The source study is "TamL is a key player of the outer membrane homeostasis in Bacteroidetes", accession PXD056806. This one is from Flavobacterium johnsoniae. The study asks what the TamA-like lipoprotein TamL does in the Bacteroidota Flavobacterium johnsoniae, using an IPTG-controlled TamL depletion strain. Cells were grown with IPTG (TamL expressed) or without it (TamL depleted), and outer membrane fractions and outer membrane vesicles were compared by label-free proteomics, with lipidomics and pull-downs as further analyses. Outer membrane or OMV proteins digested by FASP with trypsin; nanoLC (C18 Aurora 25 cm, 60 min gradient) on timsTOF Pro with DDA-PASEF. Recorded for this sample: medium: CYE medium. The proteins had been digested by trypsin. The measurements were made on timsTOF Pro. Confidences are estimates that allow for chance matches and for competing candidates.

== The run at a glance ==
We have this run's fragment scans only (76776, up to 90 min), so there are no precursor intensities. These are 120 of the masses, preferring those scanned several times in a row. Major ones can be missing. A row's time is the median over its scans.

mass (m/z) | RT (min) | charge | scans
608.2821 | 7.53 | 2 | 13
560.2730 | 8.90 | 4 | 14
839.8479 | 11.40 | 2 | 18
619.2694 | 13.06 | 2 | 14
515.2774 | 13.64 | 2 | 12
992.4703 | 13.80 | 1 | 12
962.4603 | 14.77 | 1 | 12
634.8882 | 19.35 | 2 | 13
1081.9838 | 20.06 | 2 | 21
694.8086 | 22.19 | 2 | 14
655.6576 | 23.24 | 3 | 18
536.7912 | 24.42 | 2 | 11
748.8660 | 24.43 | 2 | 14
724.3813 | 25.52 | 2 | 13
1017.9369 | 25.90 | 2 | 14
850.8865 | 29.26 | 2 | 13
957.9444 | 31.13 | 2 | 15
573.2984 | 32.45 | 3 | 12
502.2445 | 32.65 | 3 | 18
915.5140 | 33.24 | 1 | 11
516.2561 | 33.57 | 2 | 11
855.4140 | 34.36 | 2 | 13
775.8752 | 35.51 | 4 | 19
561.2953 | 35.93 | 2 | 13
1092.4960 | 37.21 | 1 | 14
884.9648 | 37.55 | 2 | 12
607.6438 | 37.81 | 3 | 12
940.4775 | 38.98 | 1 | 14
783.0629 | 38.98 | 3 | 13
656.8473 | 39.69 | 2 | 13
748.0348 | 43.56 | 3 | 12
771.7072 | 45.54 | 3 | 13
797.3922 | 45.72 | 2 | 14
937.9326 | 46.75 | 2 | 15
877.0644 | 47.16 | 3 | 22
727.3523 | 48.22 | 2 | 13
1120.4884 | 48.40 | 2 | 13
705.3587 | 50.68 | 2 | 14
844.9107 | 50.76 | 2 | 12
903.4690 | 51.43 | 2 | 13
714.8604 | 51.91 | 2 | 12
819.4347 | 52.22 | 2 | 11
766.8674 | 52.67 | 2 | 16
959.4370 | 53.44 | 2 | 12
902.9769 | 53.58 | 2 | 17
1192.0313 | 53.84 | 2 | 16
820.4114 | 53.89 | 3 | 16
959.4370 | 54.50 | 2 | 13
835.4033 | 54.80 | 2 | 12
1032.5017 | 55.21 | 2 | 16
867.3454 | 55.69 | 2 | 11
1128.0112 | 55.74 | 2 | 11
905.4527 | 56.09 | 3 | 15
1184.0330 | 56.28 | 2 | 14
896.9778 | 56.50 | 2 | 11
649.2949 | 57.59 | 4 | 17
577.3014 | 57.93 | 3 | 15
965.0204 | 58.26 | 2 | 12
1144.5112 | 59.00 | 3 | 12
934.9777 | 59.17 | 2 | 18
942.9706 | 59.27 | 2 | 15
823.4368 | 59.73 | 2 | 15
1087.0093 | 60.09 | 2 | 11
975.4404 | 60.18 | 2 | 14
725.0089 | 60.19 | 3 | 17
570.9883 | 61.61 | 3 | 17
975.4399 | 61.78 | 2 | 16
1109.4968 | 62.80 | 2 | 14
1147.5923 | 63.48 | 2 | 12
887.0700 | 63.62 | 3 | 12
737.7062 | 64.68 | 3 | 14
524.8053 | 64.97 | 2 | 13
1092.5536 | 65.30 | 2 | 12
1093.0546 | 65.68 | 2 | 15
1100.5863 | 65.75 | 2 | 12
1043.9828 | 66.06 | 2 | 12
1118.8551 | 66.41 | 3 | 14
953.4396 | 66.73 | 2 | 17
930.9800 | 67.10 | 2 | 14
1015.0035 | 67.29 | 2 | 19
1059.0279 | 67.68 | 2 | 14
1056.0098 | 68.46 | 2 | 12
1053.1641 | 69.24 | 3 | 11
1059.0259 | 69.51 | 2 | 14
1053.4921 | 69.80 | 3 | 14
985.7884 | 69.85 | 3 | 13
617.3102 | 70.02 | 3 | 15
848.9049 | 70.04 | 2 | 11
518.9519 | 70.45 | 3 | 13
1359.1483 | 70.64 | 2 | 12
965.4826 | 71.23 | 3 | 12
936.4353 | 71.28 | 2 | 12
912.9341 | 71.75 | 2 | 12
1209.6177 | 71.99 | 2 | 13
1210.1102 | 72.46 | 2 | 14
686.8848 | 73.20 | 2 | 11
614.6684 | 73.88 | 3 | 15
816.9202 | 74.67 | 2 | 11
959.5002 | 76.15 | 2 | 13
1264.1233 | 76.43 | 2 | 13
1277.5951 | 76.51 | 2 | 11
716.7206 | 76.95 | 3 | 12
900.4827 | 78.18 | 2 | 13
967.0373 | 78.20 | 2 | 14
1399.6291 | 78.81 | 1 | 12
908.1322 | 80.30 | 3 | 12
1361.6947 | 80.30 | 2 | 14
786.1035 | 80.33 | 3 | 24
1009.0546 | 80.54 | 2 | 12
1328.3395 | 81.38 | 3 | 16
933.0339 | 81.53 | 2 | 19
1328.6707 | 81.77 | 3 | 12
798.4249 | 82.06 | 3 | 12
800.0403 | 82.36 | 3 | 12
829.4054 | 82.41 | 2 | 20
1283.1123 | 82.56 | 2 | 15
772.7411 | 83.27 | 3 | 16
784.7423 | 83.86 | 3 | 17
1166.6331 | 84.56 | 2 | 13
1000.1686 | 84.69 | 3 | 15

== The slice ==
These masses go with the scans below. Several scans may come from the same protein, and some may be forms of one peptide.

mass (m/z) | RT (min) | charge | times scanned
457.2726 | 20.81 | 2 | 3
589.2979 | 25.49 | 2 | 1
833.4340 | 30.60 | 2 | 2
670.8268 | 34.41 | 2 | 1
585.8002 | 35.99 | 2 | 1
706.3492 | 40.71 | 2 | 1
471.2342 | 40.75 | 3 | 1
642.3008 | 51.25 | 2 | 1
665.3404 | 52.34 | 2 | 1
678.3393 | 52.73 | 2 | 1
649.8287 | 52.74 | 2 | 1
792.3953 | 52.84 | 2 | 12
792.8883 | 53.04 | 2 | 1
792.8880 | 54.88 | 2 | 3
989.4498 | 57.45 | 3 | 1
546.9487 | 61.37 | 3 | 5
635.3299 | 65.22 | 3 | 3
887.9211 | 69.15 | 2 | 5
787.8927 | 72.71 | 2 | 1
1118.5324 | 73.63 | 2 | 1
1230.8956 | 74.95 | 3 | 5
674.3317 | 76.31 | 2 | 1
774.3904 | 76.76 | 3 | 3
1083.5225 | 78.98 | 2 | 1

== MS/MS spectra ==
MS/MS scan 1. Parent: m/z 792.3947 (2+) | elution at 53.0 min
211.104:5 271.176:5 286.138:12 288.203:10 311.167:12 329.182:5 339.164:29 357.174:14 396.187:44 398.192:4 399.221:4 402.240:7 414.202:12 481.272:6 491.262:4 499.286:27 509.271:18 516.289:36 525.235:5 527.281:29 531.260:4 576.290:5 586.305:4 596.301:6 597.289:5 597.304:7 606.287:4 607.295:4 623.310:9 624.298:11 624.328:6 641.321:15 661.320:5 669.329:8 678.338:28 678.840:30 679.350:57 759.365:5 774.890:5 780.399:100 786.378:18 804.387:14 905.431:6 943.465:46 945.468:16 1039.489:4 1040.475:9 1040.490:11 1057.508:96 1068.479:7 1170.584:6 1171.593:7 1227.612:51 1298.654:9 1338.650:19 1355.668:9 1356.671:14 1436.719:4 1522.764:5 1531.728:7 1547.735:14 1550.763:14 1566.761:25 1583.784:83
Fragment annotation: [(211.10, "b2-H2O"), (271.18, "y2-NH3"), (286.14, "b3"), (288.20, "y2"), (329.18, "a4"), (339.16, "b4-H2O"), (357.17, "b4"), (396.19, "b5-H2O"), (402.24, "y3"), (414.20, "b5"), (499.29, "a6"), (509.27, "b6-H2O"), (516.29, "y4"), (527.28, "b6"), (623.31, "b7-H2O"), (624.30, "b7-NH3"), (641.32, "b7"), (669.33, "y12-H2O²⁺"), (678.34, "y12²⁺"), (678.84, "y12²⁺ isotope"), (679.35, "y5"), (780.40, "y6"), (786.38, "b8-H2O"), (804.39, "b8"), (905.43, "b9"), (943.47, "y7"), (1039.49, "y8-H2O"), (1040.48, "y8-NH3"), (1057.51, "y8"), (1068.48, "b10"), (1170.58, "y9"), (1171.59, "y9 isotope"), (1227.61, "y10"), (1298.65, "y11"), (1338.65, "y12-NH3"), (1355.67, "y12"), (1356.67, "y12 isotope"), (1436.72, "y13-H2O"), (1583.78, "precursor")]
Best match: EVGAGLNYTYNNLR (99%)
From: Outer membrane receptor proteins, mostly Fe transport (SAMN05444388_101690, A0A1M5H4G5)

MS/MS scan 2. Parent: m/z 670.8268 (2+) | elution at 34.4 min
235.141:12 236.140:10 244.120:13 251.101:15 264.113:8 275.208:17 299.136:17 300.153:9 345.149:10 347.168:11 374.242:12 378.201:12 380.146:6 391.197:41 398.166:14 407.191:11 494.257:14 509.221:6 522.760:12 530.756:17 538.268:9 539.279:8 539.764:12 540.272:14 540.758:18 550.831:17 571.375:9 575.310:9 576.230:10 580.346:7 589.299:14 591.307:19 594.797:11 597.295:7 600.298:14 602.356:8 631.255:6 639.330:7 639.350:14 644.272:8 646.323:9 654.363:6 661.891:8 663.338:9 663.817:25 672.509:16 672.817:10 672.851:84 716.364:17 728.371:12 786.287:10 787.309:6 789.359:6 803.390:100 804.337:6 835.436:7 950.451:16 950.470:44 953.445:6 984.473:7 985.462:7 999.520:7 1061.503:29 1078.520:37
Fragment annotation: [(235.14, "a2"), (275.21, "y2"), (391.20, "b3"), (407.19, "internal-YDK"), (530.76, "y8-H2O²⁺"), (538.27, "b4"), (539.76, "y8²⁺"), (589.30, "y9²⁺"), (716.36, "y5"), (803.39, "y6"), (950.47, "y7"), (1061.50, "y8-NH3"), (1078.52, "y8")]
Best match: YVQFSYYDKK (99%)
From: Outer membrane receptor proteins, mostly Fe transport (SAMN05444388_101690, A0A1M5H4G5)

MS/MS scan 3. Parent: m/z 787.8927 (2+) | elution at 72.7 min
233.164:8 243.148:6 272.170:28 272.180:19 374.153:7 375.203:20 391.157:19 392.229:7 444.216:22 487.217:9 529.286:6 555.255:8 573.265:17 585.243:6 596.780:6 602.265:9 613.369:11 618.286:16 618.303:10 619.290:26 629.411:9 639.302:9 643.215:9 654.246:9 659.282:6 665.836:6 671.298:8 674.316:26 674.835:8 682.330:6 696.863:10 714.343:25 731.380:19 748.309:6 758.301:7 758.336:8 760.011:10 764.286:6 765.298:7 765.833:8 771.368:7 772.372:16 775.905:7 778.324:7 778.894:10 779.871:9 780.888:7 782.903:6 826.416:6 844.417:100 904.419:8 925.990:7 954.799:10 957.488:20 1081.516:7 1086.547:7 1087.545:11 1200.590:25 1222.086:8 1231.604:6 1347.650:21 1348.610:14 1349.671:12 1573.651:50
Fragment annotation: [(272.17, "y2"), (375.20, "b3"), (444.22, "y4"), (555.26, "y5-H2O"), (573.27, "y5"), (618.29, "b5"), (674.32, "y6"), (714.34, "b6-NH3"), (731.38, "b6"), (771.37, "b7-NH3"), (778.89, "precursor-H2O²⁺"), (826.42, "y8-H2O"), (844.42, "y8"), (957.49, "y9"), (1086.55, "y10"), (1200.59, "y11"), (1347.65, "y12")]
Best match: NLFNEIGLTEGDPR (99%)
From: Outer membrane receptor proteins, mostly Fe transport (SAMN05444388_101690, A0A1M5H4G5)

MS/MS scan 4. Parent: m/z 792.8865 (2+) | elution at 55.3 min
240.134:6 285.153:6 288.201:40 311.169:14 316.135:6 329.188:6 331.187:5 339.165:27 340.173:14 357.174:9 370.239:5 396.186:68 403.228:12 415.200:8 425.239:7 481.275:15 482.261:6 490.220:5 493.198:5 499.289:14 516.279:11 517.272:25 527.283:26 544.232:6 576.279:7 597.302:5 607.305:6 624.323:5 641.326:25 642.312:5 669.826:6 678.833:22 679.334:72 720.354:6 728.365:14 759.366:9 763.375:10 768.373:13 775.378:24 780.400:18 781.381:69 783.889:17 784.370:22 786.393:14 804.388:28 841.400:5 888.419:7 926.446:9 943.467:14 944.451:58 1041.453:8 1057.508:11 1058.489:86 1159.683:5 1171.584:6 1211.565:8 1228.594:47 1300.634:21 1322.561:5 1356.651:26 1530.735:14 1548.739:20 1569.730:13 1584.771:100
Compared with scan 1, this peptide measures about 0.98 Da heavier. The peaks in common include that scan's b4, b6, b7, b8 and y2. Moved by the same mass: scan 1's y3 to 403.23, y4 to 517.27, y6 to 781.38, y7 to 944.45, y8 to 1058.49.
Fragment annotation: [(288.20, "y2"), (339.17, "b4-H2O"), (357.17, "b4"), (396.19, "b5-H2O"), (403.23, "y3"), (499.29, "a6"), (517.27, "y4"), (527.28, "b6"), (641.33, "b7"), (669.83, "y12-H2O²⁺"), (678.83, "y12²⁺"), (728.37, "y13²⁺"), (763.38, "y6-H2O"), (781.38, "y6"), (783.89, "precursor-H2O²⁺"), (784.37, "precursor-NH3²⁺"), (804.39, "b8"), (888.42, "b9-NH3"), (926.45, "y7-H2O"), (944.45, "y7"), (1041.45, "y8-NH3"), (1058.49, "y8"), (1171.58, "y9"), (1211.57, "y10-NH3"), (1228.59, "y10"), (1356.65, "y12"), (1584.77, "precursor")]
Best match: EVGAGLNYTYNN[+0.9840]LR (98%)
From: Outer membrane receptor proteins, mostly Fe transport (SAMN05444388_101690, A0A1M5H4G5)

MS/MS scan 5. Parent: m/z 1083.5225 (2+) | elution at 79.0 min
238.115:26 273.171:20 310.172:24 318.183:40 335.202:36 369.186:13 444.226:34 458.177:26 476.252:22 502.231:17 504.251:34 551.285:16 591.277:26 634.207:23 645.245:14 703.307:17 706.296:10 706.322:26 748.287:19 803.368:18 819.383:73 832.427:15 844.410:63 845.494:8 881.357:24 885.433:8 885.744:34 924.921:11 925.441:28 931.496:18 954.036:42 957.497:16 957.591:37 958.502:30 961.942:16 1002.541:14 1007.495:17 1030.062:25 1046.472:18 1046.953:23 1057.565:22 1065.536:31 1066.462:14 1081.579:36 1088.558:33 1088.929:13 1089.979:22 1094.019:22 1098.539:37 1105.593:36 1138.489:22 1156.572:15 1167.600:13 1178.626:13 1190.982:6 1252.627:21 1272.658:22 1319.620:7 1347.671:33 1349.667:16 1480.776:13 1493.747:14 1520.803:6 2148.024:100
Against scan 3, the neutral mass is about 591.26 Da heavier. Shared peaks include that scan's y4, y8, y9 and y12.
Fragment annotation: [(318.18, "b3"), (369.19, "y3-H2O"), (444.23, "y4"), (476.25, "a5"), (504.25, "b5"), (591.28, "b6"), (706.30, "b7"), (819.38, "b8"), (844.41, "y8"), (924.92, "y17²⁺"), (957.50, "y9"), (1347.67, "y12")]
Best match: FAVDASN[+0.9840]LFNEIGLTEGDPR (60%)
From: Outer membrane receptor proteins, mostly Fe transport (SAMN05444388_101690, A0A1M5H4G5), if the peptide is right

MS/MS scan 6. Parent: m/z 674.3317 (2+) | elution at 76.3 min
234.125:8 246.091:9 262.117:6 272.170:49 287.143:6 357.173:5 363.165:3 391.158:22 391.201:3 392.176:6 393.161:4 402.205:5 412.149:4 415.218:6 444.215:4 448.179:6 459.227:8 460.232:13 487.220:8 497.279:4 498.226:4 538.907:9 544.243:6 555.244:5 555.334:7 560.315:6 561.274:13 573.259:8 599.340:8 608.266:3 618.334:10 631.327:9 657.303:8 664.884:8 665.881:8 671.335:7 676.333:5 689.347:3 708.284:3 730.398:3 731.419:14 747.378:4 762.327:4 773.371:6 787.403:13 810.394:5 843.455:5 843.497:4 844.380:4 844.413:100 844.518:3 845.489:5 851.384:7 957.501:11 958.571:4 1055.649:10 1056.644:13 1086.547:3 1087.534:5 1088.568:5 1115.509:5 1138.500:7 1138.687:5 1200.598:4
Compared with scan 3, this peptide measures about 227.12 Da lighter. Shared peaks include that scan's y2, y4, y5, y8, y9, y10 and y11. Shifted by that mass: that scan's b5 to 391.16 (b3 here).
Fragment annotation: [(234.13, "a2"), (262.12, "b2"), (272.17, "y2"), (357.17, "internal-NEI"), (363.17, "a3"), (391.16, "b3"), (444.22, "y4"), (487.22, "b4-NH3"), (544.24, "b5-NH3"), (555.24, "y5-H2O"), (561.27, "b5"), (573.26, "y5"), (787.40, "y7"), (844.41, "y8"), (957.50, "y9"), (1086.55, "y10"), (1200.60, "y11")]
Best match: FNEIGLTEGDPR (99%)
From: Outer membrane receptor proteins, mostly Fe transport (SAMN05444388_101690, A0A1M5H4G5)

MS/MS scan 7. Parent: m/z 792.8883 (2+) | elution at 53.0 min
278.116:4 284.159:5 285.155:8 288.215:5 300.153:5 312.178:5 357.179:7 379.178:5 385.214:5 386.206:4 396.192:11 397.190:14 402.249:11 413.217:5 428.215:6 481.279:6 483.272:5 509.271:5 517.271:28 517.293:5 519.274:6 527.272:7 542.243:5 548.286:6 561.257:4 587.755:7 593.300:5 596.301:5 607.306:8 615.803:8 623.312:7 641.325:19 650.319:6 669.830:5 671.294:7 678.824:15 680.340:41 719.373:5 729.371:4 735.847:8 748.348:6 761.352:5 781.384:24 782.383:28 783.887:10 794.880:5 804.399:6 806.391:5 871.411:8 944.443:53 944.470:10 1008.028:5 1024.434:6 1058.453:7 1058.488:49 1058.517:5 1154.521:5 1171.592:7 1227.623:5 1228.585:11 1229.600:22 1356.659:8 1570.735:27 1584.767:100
The same precursor as scan 4, but 2 min earlier. A modification may sit on another residue here, which would move the fragments between the two sites. The peaks in common include that scan's y4, y6, y7, y8, y9, y10, y12 and y12²⁺.
Fragment annotation: [(278.12, "internal-NY"), (285.16, "internal-GLN"), (357.18, "b4"), (385.21, "y3-NH3"), (396.19, "b5-H2O"), (402.25, "y3"), (509.27, "b6-H2O"), (517.27, "y4"), (527.27, "b6"), (623.31, "b7-H2O"), (641.33, "b7"), (650.32, "y11²⁺"), (669.83, "y12-H2O²⁺"), (678.82, "y12²⁺"), (680.34, "y5"), (719.37, "y13-H2O²⁺"), (781.38, "y6"), (783.89, "precursor-H2O²⁺"), (804.40, "b8"), (944.44, "y7"), (1058.49, "y8"), (1171.59, "y9"), (1228.59, "y10"), (1356.66, "y12"), (1584.77, "precursor")]
Best match: EVGAGLNYTYN[+0.9840]NLR (90%); or EVGAGLNYTYNN[+0.9840]LR (5%)
Positional isomers that this scan does not fully resolve.
From: Outer membrane receptor proteins, mostly Fe transport (SAMN05444388_101690, A0A1M5H4G5)

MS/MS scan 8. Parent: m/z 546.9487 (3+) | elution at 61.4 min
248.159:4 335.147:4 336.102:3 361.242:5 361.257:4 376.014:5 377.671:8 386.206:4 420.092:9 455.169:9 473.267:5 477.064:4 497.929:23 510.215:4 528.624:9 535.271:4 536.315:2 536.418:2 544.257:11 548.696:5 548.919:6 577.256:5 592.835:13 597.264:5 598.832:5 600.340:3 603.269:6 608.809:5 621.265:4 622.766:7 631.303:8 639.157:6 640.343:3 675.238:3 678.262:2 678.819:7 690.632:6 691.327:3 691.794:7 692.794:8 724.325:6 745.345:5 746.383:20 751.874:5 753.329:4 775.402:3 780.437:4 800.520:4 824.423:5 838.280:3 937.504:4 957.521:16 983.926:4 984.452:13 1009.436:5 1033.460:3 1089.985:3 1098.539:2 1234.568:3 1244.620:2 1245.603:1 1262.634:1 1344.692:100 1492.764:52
Fragment annotation: [(248.16, "y2"), (361.24, "y3"), (455.17, "b3"), (592.84, "y10²⁺"), (746.38, "y12²⁺"), (957.52, "y8"), (1344.69, "y11")]
Best match: FFC[+57.0215]NLRPEVDITK (99%)
From: Outer membrane receptor proteins, mostly Fe transport (SAMN05444388_101690, A0A1M5H4G5)

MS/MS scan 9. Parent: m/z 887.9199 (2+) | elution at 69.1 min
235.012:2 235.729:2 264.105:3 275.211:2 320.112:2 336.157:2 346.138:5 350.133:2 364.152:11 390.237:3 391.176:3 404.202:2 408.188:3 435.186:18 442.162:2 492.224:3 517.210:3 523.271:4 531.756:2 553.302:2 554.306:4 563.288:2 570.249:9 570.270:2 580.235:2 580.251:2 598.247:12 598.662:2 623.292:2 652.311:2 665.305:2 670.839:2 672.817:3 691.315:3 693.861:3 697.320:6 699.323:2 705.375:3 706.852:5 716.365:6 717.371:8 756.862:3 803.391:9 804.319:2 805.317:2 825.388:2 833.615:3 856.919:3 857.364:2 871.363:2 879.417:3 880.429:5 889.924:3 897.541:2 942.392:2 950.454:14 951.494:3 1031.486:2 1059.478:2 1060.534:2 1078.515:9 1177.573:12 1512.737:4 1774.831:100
Relative to scan 2, this peptide measures about 434.19 Da heavier. The peaks in common include scan 2's y2, y5, y6, y7 and y8. Moved by the same mass, divided by the ion's charge: that scan's b3 to 825.39 (b7 here), y8²⁺ to 756.86 (y12²⁺ here).
Fragment annotation: [(275.21, "y2"), (336.16, "a3"), (346.14, "b3-H2O"), (364.15, "b3"), (390.24, "y3"), (435.19, "b4"), (442.16, "internal-YYD"), (553.30, "y4"), (580.24, "b5-H2O"), (598.25, "b5"), (670.84, "y10²⁺"), (697.32, "b6"), (699.32, "y5-NH3"), (716.37, "y5"), (756.86, "y12²⁺"), (803.39, "y6"), (825.39, "b7"), (879.42, "precursor-NH3²⁺"), (950.45, "y7"), (1031.49, "a9"), (1059.48, "b9"), (1078.52, "y8"), (1177.57, "y9"), (1512.74, "y12"), (1774.83, "precursor")]
Best match: DFTAYVQFSYYDKK (99%)
From: Outer membrane receptor proteins, mostly Fe transport (SAMN05444388_101690, A0A1M5H4G5)

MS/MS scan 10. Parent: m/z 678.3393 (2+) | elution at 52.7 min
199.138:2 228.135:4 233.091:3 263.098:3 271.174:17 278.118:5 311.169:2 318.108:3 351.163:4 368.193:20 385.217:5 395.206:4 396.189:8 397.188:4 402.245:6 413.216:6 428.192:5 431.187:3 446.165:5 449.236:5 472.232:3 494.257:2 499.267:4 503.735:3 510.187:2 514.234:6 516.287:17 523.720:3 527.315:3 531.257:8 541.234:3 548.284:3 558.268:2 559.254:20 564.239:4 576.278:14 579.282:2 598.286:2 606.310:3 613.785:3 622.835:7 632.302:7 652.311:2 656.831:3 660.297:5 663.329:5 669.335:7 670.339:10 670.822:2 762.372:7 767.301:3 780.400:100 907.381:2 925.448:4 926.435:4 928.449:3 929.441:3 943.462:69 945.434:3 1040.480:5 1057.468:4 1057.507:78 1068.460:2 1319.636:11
Compared with scan 1, this peptide measures about 228.11 Da lighter. Shared peaks include that scan's y3, y4, y6, y7 and y8. Shifted by that mass: scan 1's b7 to 413.22 (b5 here), b8 to 576.28 (b6 here).
Fragment annotation: [(228.14, "internal-LN"), (271.17, "y2-NH3"), (385.22, "y3-NH3"), (395.21, "b5-H2O"), (396.19, "b5-NH3"), (402.25, "y3"), (413.22, "b5"), (472.23, "y7²⁺"), (499.27, "y4-NH3"), (516.29, "y4"), (548.28, "a6"), (558.27, "b6-H2O"), (559.25, "b6-NH3"), (576.28, "b6"), (660.30, "b7-NH3"), (669.34, "precursor-H2O²⁺"), (780.40, "y6"), (925.45, "y7-H2O"), (926.44, "y7-NH3"), (943.46, "y7"), (1040.48, "y8-NH3"), (1057.51, "y8"), (1068.46, "b10")]
Best match: GAGLNYTYNNLR (99%)
From: Outer membrane receptor proteins, mostly Fe transport (SAMN05444388_101690, A0A1M5H4G5)

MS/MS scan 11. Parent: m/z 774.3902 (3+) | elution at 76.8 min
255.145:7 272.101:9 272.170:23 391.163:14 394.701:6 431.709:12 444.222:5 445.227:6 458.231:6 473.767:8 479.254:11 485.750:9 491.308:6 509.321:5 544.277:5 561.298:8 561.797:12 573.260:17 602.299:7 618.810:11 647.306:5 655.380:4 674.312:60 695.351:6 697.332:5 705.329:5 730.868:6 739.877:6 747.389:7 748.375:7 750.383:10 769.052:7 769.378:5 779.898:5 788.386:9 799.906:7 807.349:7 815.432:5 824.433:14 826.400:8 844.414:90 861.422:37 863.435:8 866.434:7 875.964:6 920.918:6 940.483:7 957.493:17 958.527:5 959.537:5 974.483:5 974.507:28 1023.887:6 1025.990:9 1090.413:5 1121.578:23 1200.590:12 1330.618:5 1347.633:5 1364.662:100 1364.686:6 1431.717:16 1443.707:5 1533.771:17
Compared with scan 3, this peptide measures about 746.38 Da heavier. Recurring here: that scan's y2, y4, y5, y6, y8, y9, y11 and y12. Moved by the same mass: scan 3's b3 to 1121.58 (b10 here), b5 to 1364.66 (b12 here).
Fragment annotation: [(255.15, "y2-NH3"), (272.17, "y2"), (391.16, "internal-FNE"), (444.22, "y4"), (479.25, "y9²⁺"), (561.30, "b10²⁺"), (573.26, "y5"), (674.31, "y6"), (730.87, "y13²⁺"), (747.39, "b7"), (769.38, "y7-H2O"), (815.43, "b15-H2O²⁺"), (824.43, "b15²⁺"), (826.40, "y8-H2O"), (844.41, "y8"), (861.42, "b8"), (866.43, "b16-NH3²⁺"), (940.48, "y9-NH3"), (957.49, "y9"), (974.51, "b9"), (1121.58, "b10"), (1200.59, "y11"), (1330.62, "y12-NH3"), (1347.63, "y12"), (1364.66, "b12"), (1443.71, "y13-NH3")]
Best match: RFAVDASNLFNEIGLTEGDPR (99%)
From: Outer membrane receptor proteins, mostly Fe transport (SAMN05444388_101690, A0A1M5H4G5)

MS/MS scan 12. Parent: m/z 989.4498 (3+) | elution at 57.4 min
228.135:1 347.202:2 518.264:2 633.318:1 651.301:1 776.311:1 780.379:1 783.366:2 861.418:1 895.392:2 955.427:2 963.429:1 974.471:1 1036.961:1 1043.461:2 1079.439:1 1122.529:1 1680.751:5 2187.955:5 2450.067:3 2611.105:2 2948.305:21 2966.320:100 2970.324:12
Fragment annotation: [(228.14, "b2"), (347.20, "y3"), (518.26, "y5"), (783.37, "b14²⁺"), (963.43, "b18²⁺"), (974.47, "b8"), (1036.96, "b19²⁺"), (1680.75, "b15"), (2187.96, "b20"), (2611.11, "y24"), (2966.32, "precursor")]
Best match: VQKPEYDNFTGTNADGSTFDFNGNTAR (90%)
From: Outer membrane receptor proteins, mostly Fe transport (SAMN05444388_101690, A0A1M5H4G5)

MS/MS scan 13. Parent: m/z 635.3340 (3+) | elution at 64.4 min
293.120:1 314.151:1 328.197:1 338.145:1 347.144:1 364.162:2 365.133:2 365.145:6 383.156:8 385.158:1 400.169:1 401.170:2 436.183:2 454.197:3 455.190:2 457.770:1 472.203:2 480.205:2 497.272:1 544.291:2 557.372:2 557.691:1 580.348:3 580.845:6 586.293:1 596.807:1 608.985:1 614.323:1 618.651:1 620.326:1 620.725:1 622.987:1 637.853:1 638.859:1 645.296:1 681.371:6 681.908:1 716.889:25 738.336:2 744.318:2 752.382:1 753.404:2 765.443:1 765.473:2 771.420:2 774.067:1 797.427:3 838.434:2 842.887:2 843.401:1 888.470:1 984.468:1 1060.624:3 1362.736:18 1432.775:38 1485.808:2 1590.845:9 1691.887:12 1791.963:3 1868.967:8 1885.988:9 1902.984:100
Fragment annotation: [(328.20, "y3-NH3"), (383.16, "b4-H2O"), (401.17, "b4"), (454.20, "b5-H2O"), (472.20, "b5"), (580.35, "y10²⁺"), (637.85, "y11²⁺"), (681.37, "y12²⁺"), (716.89, "y13²⁺"), (765.47, "y7-NH3"), (888.47, "y17-NH3²⁺"), (1060.62, "y9"), (1432.78, "y13"), (1485.81, "y14-H2O"), (1590.85, "y15"), (1691.89, "y16")]
Best match: [-17.0265]-QTTSAASDVFMARPILGR (90%)
From: Outer membrane receptor proteins, mostly Fe transport (SAMN05444388_101690, A0A1M5H4G5)

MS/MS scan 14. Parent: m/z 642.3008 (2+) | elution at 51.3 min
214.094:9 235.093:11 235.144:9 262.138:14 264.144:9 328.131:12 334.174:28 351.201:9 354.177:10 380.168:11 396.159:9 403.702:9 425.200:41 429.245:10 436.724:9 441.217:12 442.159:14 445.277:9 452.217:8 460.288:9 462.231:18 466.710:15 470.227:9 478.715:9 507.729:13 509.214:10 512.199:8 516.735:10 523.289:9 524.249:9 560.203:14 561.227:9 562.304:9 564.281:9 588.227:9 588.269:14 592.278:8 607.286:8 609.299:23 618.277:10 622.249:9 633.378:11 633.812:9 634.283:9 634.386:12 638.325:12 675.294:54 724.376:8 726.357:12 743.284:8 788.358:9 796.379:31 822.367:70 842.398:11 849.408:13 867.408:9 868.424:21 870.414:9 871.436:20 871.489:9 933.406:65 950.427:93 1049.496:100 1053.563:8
Fragment annotation: [(262.14, "y2"), (334.17, "b3"), (425.20, "y3"), (442.16, "internal-YYD"), (462.23, "b4"), (466.71, "y7-H2O²⁺"), (516.74, "y8-NH3²⁺"), (588.27, "y4"), (592.28, "b5-NH3"), (609.30, "b5"), (675.29, "y5"), (822.37, "y6"), (933.41, "y7-NH3"), (950.43, "y7"), (1049.50, "y8")]
Best match: AYVQFSYYDK (99%)
From: Outer membrane receptor proteins, mostly Fe transport (SAMN05444388_101690, A0A1M5H4G5)

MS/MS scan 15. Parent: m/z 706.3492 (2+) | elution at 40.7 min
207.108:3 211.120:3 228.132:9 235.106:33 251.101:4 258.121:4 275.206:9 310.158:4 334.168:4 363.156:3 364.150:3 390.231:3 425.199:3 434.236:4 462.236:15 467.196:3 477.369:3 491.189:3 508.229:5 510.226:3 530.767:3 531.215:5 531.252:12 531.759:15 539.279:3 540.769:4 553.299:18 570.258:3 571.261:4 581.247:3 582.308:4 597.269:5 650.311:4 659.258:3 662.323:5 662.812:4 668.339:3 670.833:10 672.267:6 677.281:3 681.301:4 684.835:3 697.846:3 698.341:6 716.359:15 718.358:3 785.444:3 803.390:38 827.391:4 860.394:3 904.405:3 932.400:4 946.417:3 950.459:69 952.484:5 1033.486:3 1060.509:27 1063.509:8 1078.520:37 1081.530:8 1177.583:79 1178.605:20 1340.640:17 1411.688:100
Relative to scan 2, the neutral mass is about 71.04 Da heavier. Shared peaks include scan 2's y2, y5, y6, y7 and y8. Moved by the same mass: scan 2's b3 to 462.24 (b4 here).
Fragment annotation: [(228.13, "internal-VQ"), (235.11, "b2"), (251.10, "internal-SY"), (275.21, "y2"), (390.23, "y3"), (434.24, "a4"), (462.24, "b4"), (530.77, "y8-H2O²⁺"), (531.25, "y8-NH3²⁺"), (553.30, "y4"), (662.32, "y10-NH3²⁺"), (670.83, "y10²⁺"), (697.85, "precursor-NH3²⁺"), (698.34, "y5-H2O"), (716.36, "y5"), (803.39, "y6"), (950.46, "y7"), (1060.51, "y8-H2O"), (1078.52, "y8"), (1177.58, "y9"), (1340.64, "y10"), (1411.69, "precursor")]
Best match: AYVQFSYYDKK (99%)
From: Outer membrane receptor proteins, mostly Fe transport (SAMN05444388_101690, A0A1M5H4G5)

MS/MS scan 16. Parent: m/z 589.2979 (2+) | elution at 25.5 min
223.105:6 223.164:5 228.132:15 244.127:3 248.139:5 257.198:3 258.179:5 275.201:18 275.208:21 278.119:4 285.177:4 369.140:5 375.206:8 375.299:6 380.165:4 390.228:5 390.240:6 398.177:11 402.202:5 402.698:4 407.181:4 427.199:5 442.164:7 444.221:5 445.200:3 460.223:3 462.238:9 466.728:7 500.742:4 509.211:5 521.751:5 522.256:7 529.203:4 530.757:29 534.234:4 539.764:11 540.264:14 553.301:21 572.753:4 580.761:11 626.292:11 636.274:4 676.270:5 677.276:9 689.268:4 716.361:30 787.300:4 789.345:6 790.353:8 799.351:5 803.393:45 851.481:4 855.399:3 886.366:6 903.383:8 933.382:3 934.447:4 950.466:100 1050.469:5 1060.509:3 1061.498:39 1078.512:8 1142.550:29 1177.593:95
Compared with scan 2, the neutral mass is about 163.06 Da lighter. Recurring here: scan 2's y2, y5, y6, y7, y8 and y8²⁺. Shifted by that mass: scan 2's b3 to 228.13 (b2 here), b4 to 375.21 (b3 here).
Fragment annotation: [(228.13, "b2"), (244.13, "internal-DK"), (257.20, "y2-H2O"), (258.18, "y2-NH3"), (275.21, "y2"), (375.21, "b3"), (390.24, "y3"), (402.20, "y6²⁺"), (442.16, "internal-YYD"), (444.22, "b4-H2O"), (445.20, "b4-NH3"), (462.24, "b4"), (466.73, "y7-H2O²⁺"), (530.76, "y8-H2O²⁺"), (539.76, "y8²⁺"), (540.26, "y8²⁺ isotope"), (553.30, "y4"), (716.36, "y5"), (803.39, "y6"), (886.37, "b7-NH3"), (903.38, "b7"), (950.47, "y7"), (1060.51, "y8-H2O"), (1061.50, "y8-NH3"), (1078.51, "y8"), (1177.59, "precursor")]
Best match: VQFSYYDKK (99%)
From: Outer membrane receptor proteins, mostly Fe transport (SAMN05444388_101690, A0A1M5H4G5)

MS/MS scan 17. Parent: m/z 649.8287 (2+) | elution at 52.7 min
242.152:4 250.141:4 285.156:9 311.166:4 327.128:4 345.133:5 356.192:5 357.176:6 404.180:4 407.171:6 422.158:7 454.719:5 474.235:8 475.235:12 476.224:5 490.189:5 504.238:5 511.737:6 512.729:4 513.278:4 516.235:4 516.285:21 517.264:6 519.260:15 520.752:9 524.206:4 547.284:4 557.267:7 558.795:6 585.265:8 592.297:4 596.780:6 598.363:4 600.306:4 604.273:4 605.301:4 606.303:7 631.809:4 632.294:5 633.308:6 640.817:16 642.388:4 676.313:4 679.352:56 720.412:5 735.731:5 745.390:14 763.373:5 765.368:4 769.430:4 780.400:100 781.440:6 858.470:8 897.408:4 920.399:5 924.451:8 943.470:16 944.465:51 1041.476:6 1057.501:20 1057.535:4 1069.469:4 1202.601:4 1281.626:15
Compared with scan 10, the neutral mass is about 57.02 Da lighter. Recurring here: scan 10's y4, y6, y7 and y8. Shifted by that mass: scan 10's b5 to 356.19 (b4 here), b6 to 519.26 (b5 here).
Fragment annotation: [(242.15, "b3"), (285.16, "internal-GLN"), (356.19, "b4"), (516.29, "y4"), (519.26, "b5"), (520.75, "y8-NH3²⁺"), (605.30, "y10-H2O²⁺"), (640.82, "precursor-H2O²⁺"), (679.35, "y5"), (763.37, "y6-NH3"), (765.37, "b7-H2O"), (780.40, "y6"), (897.41, "b8"), (943.47, "y7"), (1057.50, "y8")]
Best match: AGLNYTYNNLR (99%)
From: Outer membrane receptor proteins, mostly Fe transport (SAMN05444388_101690, A0A1M5H4G5)

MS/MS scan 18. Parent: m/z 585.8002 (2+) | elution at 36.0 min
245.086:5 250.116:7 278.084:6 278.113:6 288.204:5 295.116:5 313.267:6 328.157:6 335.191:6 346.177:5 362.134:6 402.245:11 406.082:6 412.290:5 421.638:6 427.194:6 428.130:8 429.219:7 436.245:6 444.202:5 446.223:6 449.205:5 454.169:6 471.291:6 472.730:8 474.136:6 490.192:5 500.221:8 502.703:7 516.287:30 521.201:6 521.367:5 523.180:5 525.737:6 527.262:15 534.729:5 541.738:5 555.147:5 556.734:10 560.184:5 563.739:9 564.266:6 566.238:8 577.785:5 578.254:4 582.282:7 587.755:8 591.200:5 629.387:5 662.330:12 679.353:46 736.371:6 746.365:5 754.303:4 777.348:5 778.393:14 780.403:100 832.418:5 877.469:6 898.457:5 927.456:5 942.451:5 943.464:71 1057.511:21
Against scan 17, this peptide measures about 128.06 Da lighter. Recurring here: that scan's y4, y5, y6, y7 and y8.
Fragment annotation: [(250.12, "internal-NY-CO"), (278.11, "internal-NY"), (288.20, "y2"), (402.25, "y3"), (516.29, "y4"), (662.33, "y5-NH3"), (679.35, "y5"), (780.40, "y6"), (943.46, "y7"), (1057.51, "y8")]
Best match: LNYTYNNLR (99%)
From: Outer membrane receptor proteins, mostly Fe transport (SAMN05444388_101690, A0A1M5H4G5)

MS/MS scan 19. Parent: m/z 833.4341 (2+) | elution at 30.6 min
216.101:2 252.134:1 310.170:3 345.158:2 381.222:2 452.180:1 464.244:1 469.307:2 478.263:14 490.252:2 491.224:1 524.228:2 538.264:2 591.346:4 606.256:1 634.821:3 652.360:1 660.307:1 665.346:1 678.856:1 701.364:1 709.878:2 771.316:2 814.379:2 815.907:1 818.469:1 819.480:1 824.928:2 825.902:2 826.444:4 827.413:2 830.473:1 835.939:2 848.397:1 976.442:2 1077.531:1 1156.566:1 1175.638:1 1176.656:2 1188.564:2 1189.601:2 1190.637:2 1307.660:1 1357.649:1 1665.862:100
Fragment annotation: [(345.16, "b3-H2O"), (478.26, "y4"), (491.22, "b4"), (538.26, "b9²⁺"), (591.35, "y5"), (606.26, "b5"), (634.82, "b11-NH3²⁺"), (652.36, "y11²⁺"), (678.86, "b12²⁺"), (818.47, "y7"), (824.93, "precursor-NH3²⁺"), (848.40, "b7"), (976.44, "b8"), (1175.64, "y10"), (1665.86, "precursor")]
Best match: FTNQDNKQVLPAYK (99%)
From: Outer membrane receptor proteins, mostly Fe transport (SAMN05444388_101690, A0A1M5H4G5)

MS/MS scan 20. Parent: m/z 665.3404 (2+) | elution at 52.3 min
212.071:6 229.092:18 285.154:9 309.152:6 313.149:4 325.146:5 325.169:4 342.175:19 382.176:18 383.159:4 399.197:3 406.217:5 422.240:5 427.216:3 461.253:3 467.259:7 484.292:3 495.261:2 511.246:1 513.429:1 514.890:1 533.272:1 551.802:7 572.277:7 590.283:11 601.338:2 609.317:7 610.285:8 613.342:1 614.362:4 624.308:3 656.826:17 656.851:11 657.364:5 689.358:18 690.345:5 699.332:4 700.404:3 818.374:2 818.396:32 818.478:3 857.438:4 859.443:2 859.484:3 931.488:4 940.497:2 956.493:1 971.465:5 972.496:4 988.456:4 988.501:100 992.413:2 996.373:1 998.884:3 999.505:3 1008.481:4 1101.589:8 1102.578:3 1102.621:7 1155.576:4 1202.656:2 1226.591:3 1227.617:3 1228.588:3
Fragment annotation: [(229.09, "b2"), (285.15, "internal-NIG"), (325.15, "b3-NH3"), (342.18, "b3"), (382.18, "b4-NH3"), (399.20, "b4"), (461.25, "y4"), (495.26, "b5-NH3"), (572.28, "y5-H2O"), (590.28, "y5"), (624.31, "b6-NH3"), (656.83, "precursor-NH3²⁺"), (689.36, "y6"), (818.40, "y7"), (931.49, "y8"), (971.47, "y9-NH3"), (988.50, "y9"), (1101.59, "y10"), (1155.58, "b11")]
Best match: NNIGLEVETNAR (99%)
From: Outer membrane receptor proteins, mostly Fe transport (SAMN05444388_101690, A0A1M5H4G5)

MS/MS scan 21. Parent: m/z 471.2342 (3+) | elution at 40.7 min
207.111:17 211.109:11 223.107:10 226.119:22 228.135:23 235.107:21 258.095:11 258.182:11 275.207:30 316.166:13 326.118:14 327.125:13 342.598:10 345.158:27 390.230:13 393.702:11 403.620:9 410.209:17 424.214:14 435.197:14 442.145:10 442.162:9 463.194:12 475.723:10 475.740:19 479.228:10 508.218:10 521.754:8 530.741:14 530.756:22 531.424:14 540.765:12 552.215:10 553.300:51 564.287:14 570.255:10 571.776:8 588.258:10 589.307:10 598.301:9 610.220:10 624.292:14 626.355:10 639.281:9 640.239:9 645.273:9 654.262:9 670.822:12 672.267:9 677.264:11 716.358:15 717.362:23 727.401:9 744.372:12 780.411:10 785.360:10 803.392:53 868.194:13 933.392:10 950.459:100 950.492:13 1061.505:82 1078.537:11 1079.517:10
Same neutral mass as scan 15, in a different charge state and at about the same time. Shared peaks include that scan's y2, y3, y4, y5, y6, y7, y8 and y10²⁺.
Fragment annotation: [(207.11, "a2"), (228.14, "internal-VQ"), (235.11, "b2"), (258.18, "y2-NH3"), (275.21, "y2"), (316.17, "b3-H2O"), (390.23, "y3"), (442.16, "internal-YYD"), (475.74, "y7²⁺"), (530.76, "y8-H2O²⁺"), (553.30, "y4"), (570.26, "internal-YYDK"), (589.31, "y9²⁺"), (624.29, "b10-H2O²⁺"), (670.82, "y10²⁺"), (716.36, "y5"), (803.39, "y6"), (950.46, "y7"), (1061.51, "y8-NH3"), (1078.54, "y8")]
Best match: AYVQFSYYDKK (99%)
From: Outer membrane receptor proteins, mostly Fe transport (SAMN05444388_101690, A0A1M5H4G5)

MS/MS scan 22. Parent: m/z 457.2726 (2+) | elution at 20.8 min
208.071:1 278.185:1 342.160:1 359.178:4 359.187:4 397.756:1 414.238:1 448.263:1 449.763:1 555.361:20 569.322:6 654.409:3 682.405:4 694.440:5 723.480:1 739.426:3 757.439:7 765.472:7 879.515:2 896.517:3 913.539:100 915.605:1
Fragment annotation: [(278.19, "y5²⁺"), (342.16, "b3-NH3"), (359.19, "b3"), (448.26, "precursor-H2O²⁺"), (555.36, "y5"), (569.32, "b5"), (654.41, "a6"), (682.41, "b6"), (694.44, "y6-NH3"), (739.43, "b7"), (765.47, "y7-NH3"), (913.54, "precursor")]
Best match: MARPILGR (99%)
From: Outer membrane receptor proteins, mostly Fe transport (SAMN05444388_101690, A0A1M5H4G5)

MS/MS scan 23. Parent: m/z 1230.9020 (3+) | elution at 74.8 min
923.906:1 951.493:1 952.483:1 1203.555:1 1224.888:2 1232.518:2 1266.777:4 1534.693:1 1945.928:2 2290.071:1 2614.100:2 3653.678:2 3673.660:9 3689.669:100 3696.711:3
Fragment annotation: [(923.91, "y18²⁺"), (951.49, "b8"), (1224.89, "precursor-H2O³⁺"), (1534.69, "y28²⁺"), (1945.93, "b16"), (2290.07, "b20")]
Best match: LNFTFTVQKPEYDNFTGTN[+0.9840]ADGSTFDFNGNTAR (20%); or LNFTFTVQKPEYDNFTGTNADGSTFDFN[+0.9840]GNTAR (20%); or LNFTFTVQKPEYDNFTGTNADGSTFDFNGNTAR picked at isotope +1 (10%)
From: Outer membrane receptor proteins, mostly Fe transport (SAMN05444388_101690, A0A1M5H4G5), if the peptide is right

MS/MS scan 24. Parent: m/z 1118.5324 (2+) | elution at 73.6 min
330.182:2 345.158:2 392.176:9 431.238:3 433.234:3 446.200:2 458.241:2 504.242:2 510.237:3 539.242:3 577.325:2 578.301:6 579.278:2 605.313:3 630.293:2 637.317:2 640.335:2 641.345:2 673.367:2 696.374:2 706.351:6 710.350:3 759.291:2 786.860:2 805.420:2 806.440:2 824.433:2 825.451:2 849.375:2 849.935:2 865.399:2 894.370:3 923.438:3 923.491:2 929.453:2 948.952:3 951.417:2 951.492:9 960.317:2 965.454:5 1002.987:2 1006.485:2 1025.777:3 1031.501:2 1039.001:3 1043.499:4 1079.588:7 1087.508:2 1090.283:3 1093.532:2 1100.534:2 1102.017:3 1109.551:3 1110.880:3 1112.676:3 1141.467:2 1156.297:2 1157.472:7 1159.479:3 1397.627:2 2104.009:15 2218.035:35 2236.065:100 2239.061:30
Fragment annotation: [(392.18, "y4"), (458.24, "b4-H2O"), (539.24, "y5"), (605.31, "b5-H2O"), (706.35, "b6-H2O"), (805.42, "b7-H2O"), (923.49, "a8"), (951.49, "b8"), (1043.50, "b18-H2O²⁺"), (1079.59, "b9"), (1157.47, "y10"), (2104.01, "b18"), (2236.07, "precursor")]
Best match: LNFTFTVQKPEYDNFTGTN (90%)
From: Outer membrane receptor proteins, mostly Fe transport (SAMN05444388_101690, A0A1M5H4G5)

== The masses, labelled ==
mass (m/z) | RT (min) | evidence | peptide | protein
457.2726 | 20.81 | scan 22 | MARPILGR | Outer membrane receptor proteins, mostly Fe transport (A0A1M5H4G5)
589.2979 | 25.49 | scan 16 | VQFSYYDKK | Outer membrane receptor proteins, mostly Fe transport (A0A1M5H4G5)
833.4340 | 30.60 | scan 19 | FTNQDNKQVLPAYK | Outer membrane receptor proteins, mostly Fe transport (A0A1M5H4G5)
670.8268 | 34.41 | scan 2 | YVQFSYYDKK | Outer membrane receptor proteins, mostly Fe transport (A0A1M5H4G5)
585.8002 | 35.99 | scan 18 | LNYTYNNLR | Outer membrane receptor proteins, mostly Fe transport (A0A1M5H4G5)
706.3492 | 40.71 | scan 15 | AYVQFSYYDKK | Outer membrane receptor proteins, mostly Fe transport (A0A1M5H4G5)
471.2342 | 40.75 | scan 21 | AYVQFSYYDKK | Outer membrane receptor proteins, mostly Fe transport (A0A1M5H4G5)
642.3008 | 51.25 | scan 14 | AYVQFSYYDK | Outer membrane receptor proteins, mostly Fe transport (A0A1M5H4G5)
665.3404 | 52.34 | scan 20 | NNIGLEVETNAR | Outer membrane receptor proteins, mostly Fe transport (A0A1M5H4G5)
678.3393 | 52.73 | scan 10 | GAGLNYTYNNLR | Outer membrane receptor proteins, mostly Fe transport (A0A1M5H4G5)
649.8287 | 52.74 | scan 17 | AGLNYTYNNLR | Outer membrane receptor proteins, mostly Fe transport (A0A1M5H4G5)
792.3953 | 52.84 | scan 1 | EVGAGLNYTYNNLR | Outer membrane receptor proteins, mostly Fe transport (A0A1M5H4G5)
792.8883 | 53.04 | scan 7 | EVGAGLNYTYN[+0.9840]NLR (site uncertain) | Outer membrane receptor proteins, mostly Fe transport (A0A1M5H4G5)
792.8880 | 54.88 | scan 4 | EVGAGLNYTYNN[+0.9840]LR | Outer membrane receptor proteins, mostly Fe transport (A0A1M5H4G5)
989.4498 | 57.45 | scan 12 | VQKPEYDNFTGTNADGSTFDFNGNTAR | Outer membrane receptor proteins, mostly Fe transport (A0A1M5H4G5)
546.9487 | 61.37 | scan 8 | FFC[+57.0215]NLRPEVDITK | Outer membrane receptor proteins, mostly Fe transport (A0A1M5H4G5)
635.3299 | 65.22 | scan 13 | [-17.0265]-QTTSAASDVFMARPILGR | Outer membrane receptor proteins, mostly Fe transport (A0A1M5H4G5)
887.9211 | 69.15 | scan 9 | DFTAYVQFSYYDKK | Outer membrane receptor proteins, mostly Fe transport (A0A1M5H4G5)
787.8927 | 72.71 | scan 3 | NLFNEIGLTEGDPR | Outer membrane receptor proteins, mostly Fe transport (A0A1M5H4G5)
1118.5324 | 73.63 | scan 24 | LNFTFTVQKPEYDNFTGTN | Outer membrane receptor proteins, mostly Fe transport (A0A1M5H4G5)
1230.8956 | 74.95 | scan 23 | LNFTFTVQKPEYDNFTGTN[+0.9840]ADGSTFDFNGNTAR (only a guess) | Outer membrane receptor proteins, mostly Fe transport (A0A1M5H4G5), if the peptide is right
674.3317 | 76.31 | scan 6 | FNEIGLTEGDPR | Outer membrane receptor proteins, mostly Fe transport (A0A1M5H4G5)
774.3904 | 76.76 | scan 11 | RFAVDASNLFNEIGLTEGDPR | Outer membrane receptor proteins, mostly Fe transport (A0A1M5H4G5)
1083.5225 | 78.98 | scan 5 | FAVDASN[+0.9840]LFNEIGLTEGDPR (uncertain) | Outer membrane receptor proteins, mostly Fe transport (A0A1M5H4G5), if the peptide is right

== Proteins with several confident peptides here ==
- Scans 1, 2, 3, 4, 6, 7, 8, 9, 10, 11, 12, 13, 14, 15, 16, 17, 18, 19, 20, 21, 22 and 24: 19 peptides of Outer membrane receptor proteins, mostly Fe transport (SAMN05444388_101690, A0A1M5H4G5). These scans cover residues 723-734, 740-772 and 777-869 of its 879 residues. Scans 5 and 23 may belong here too.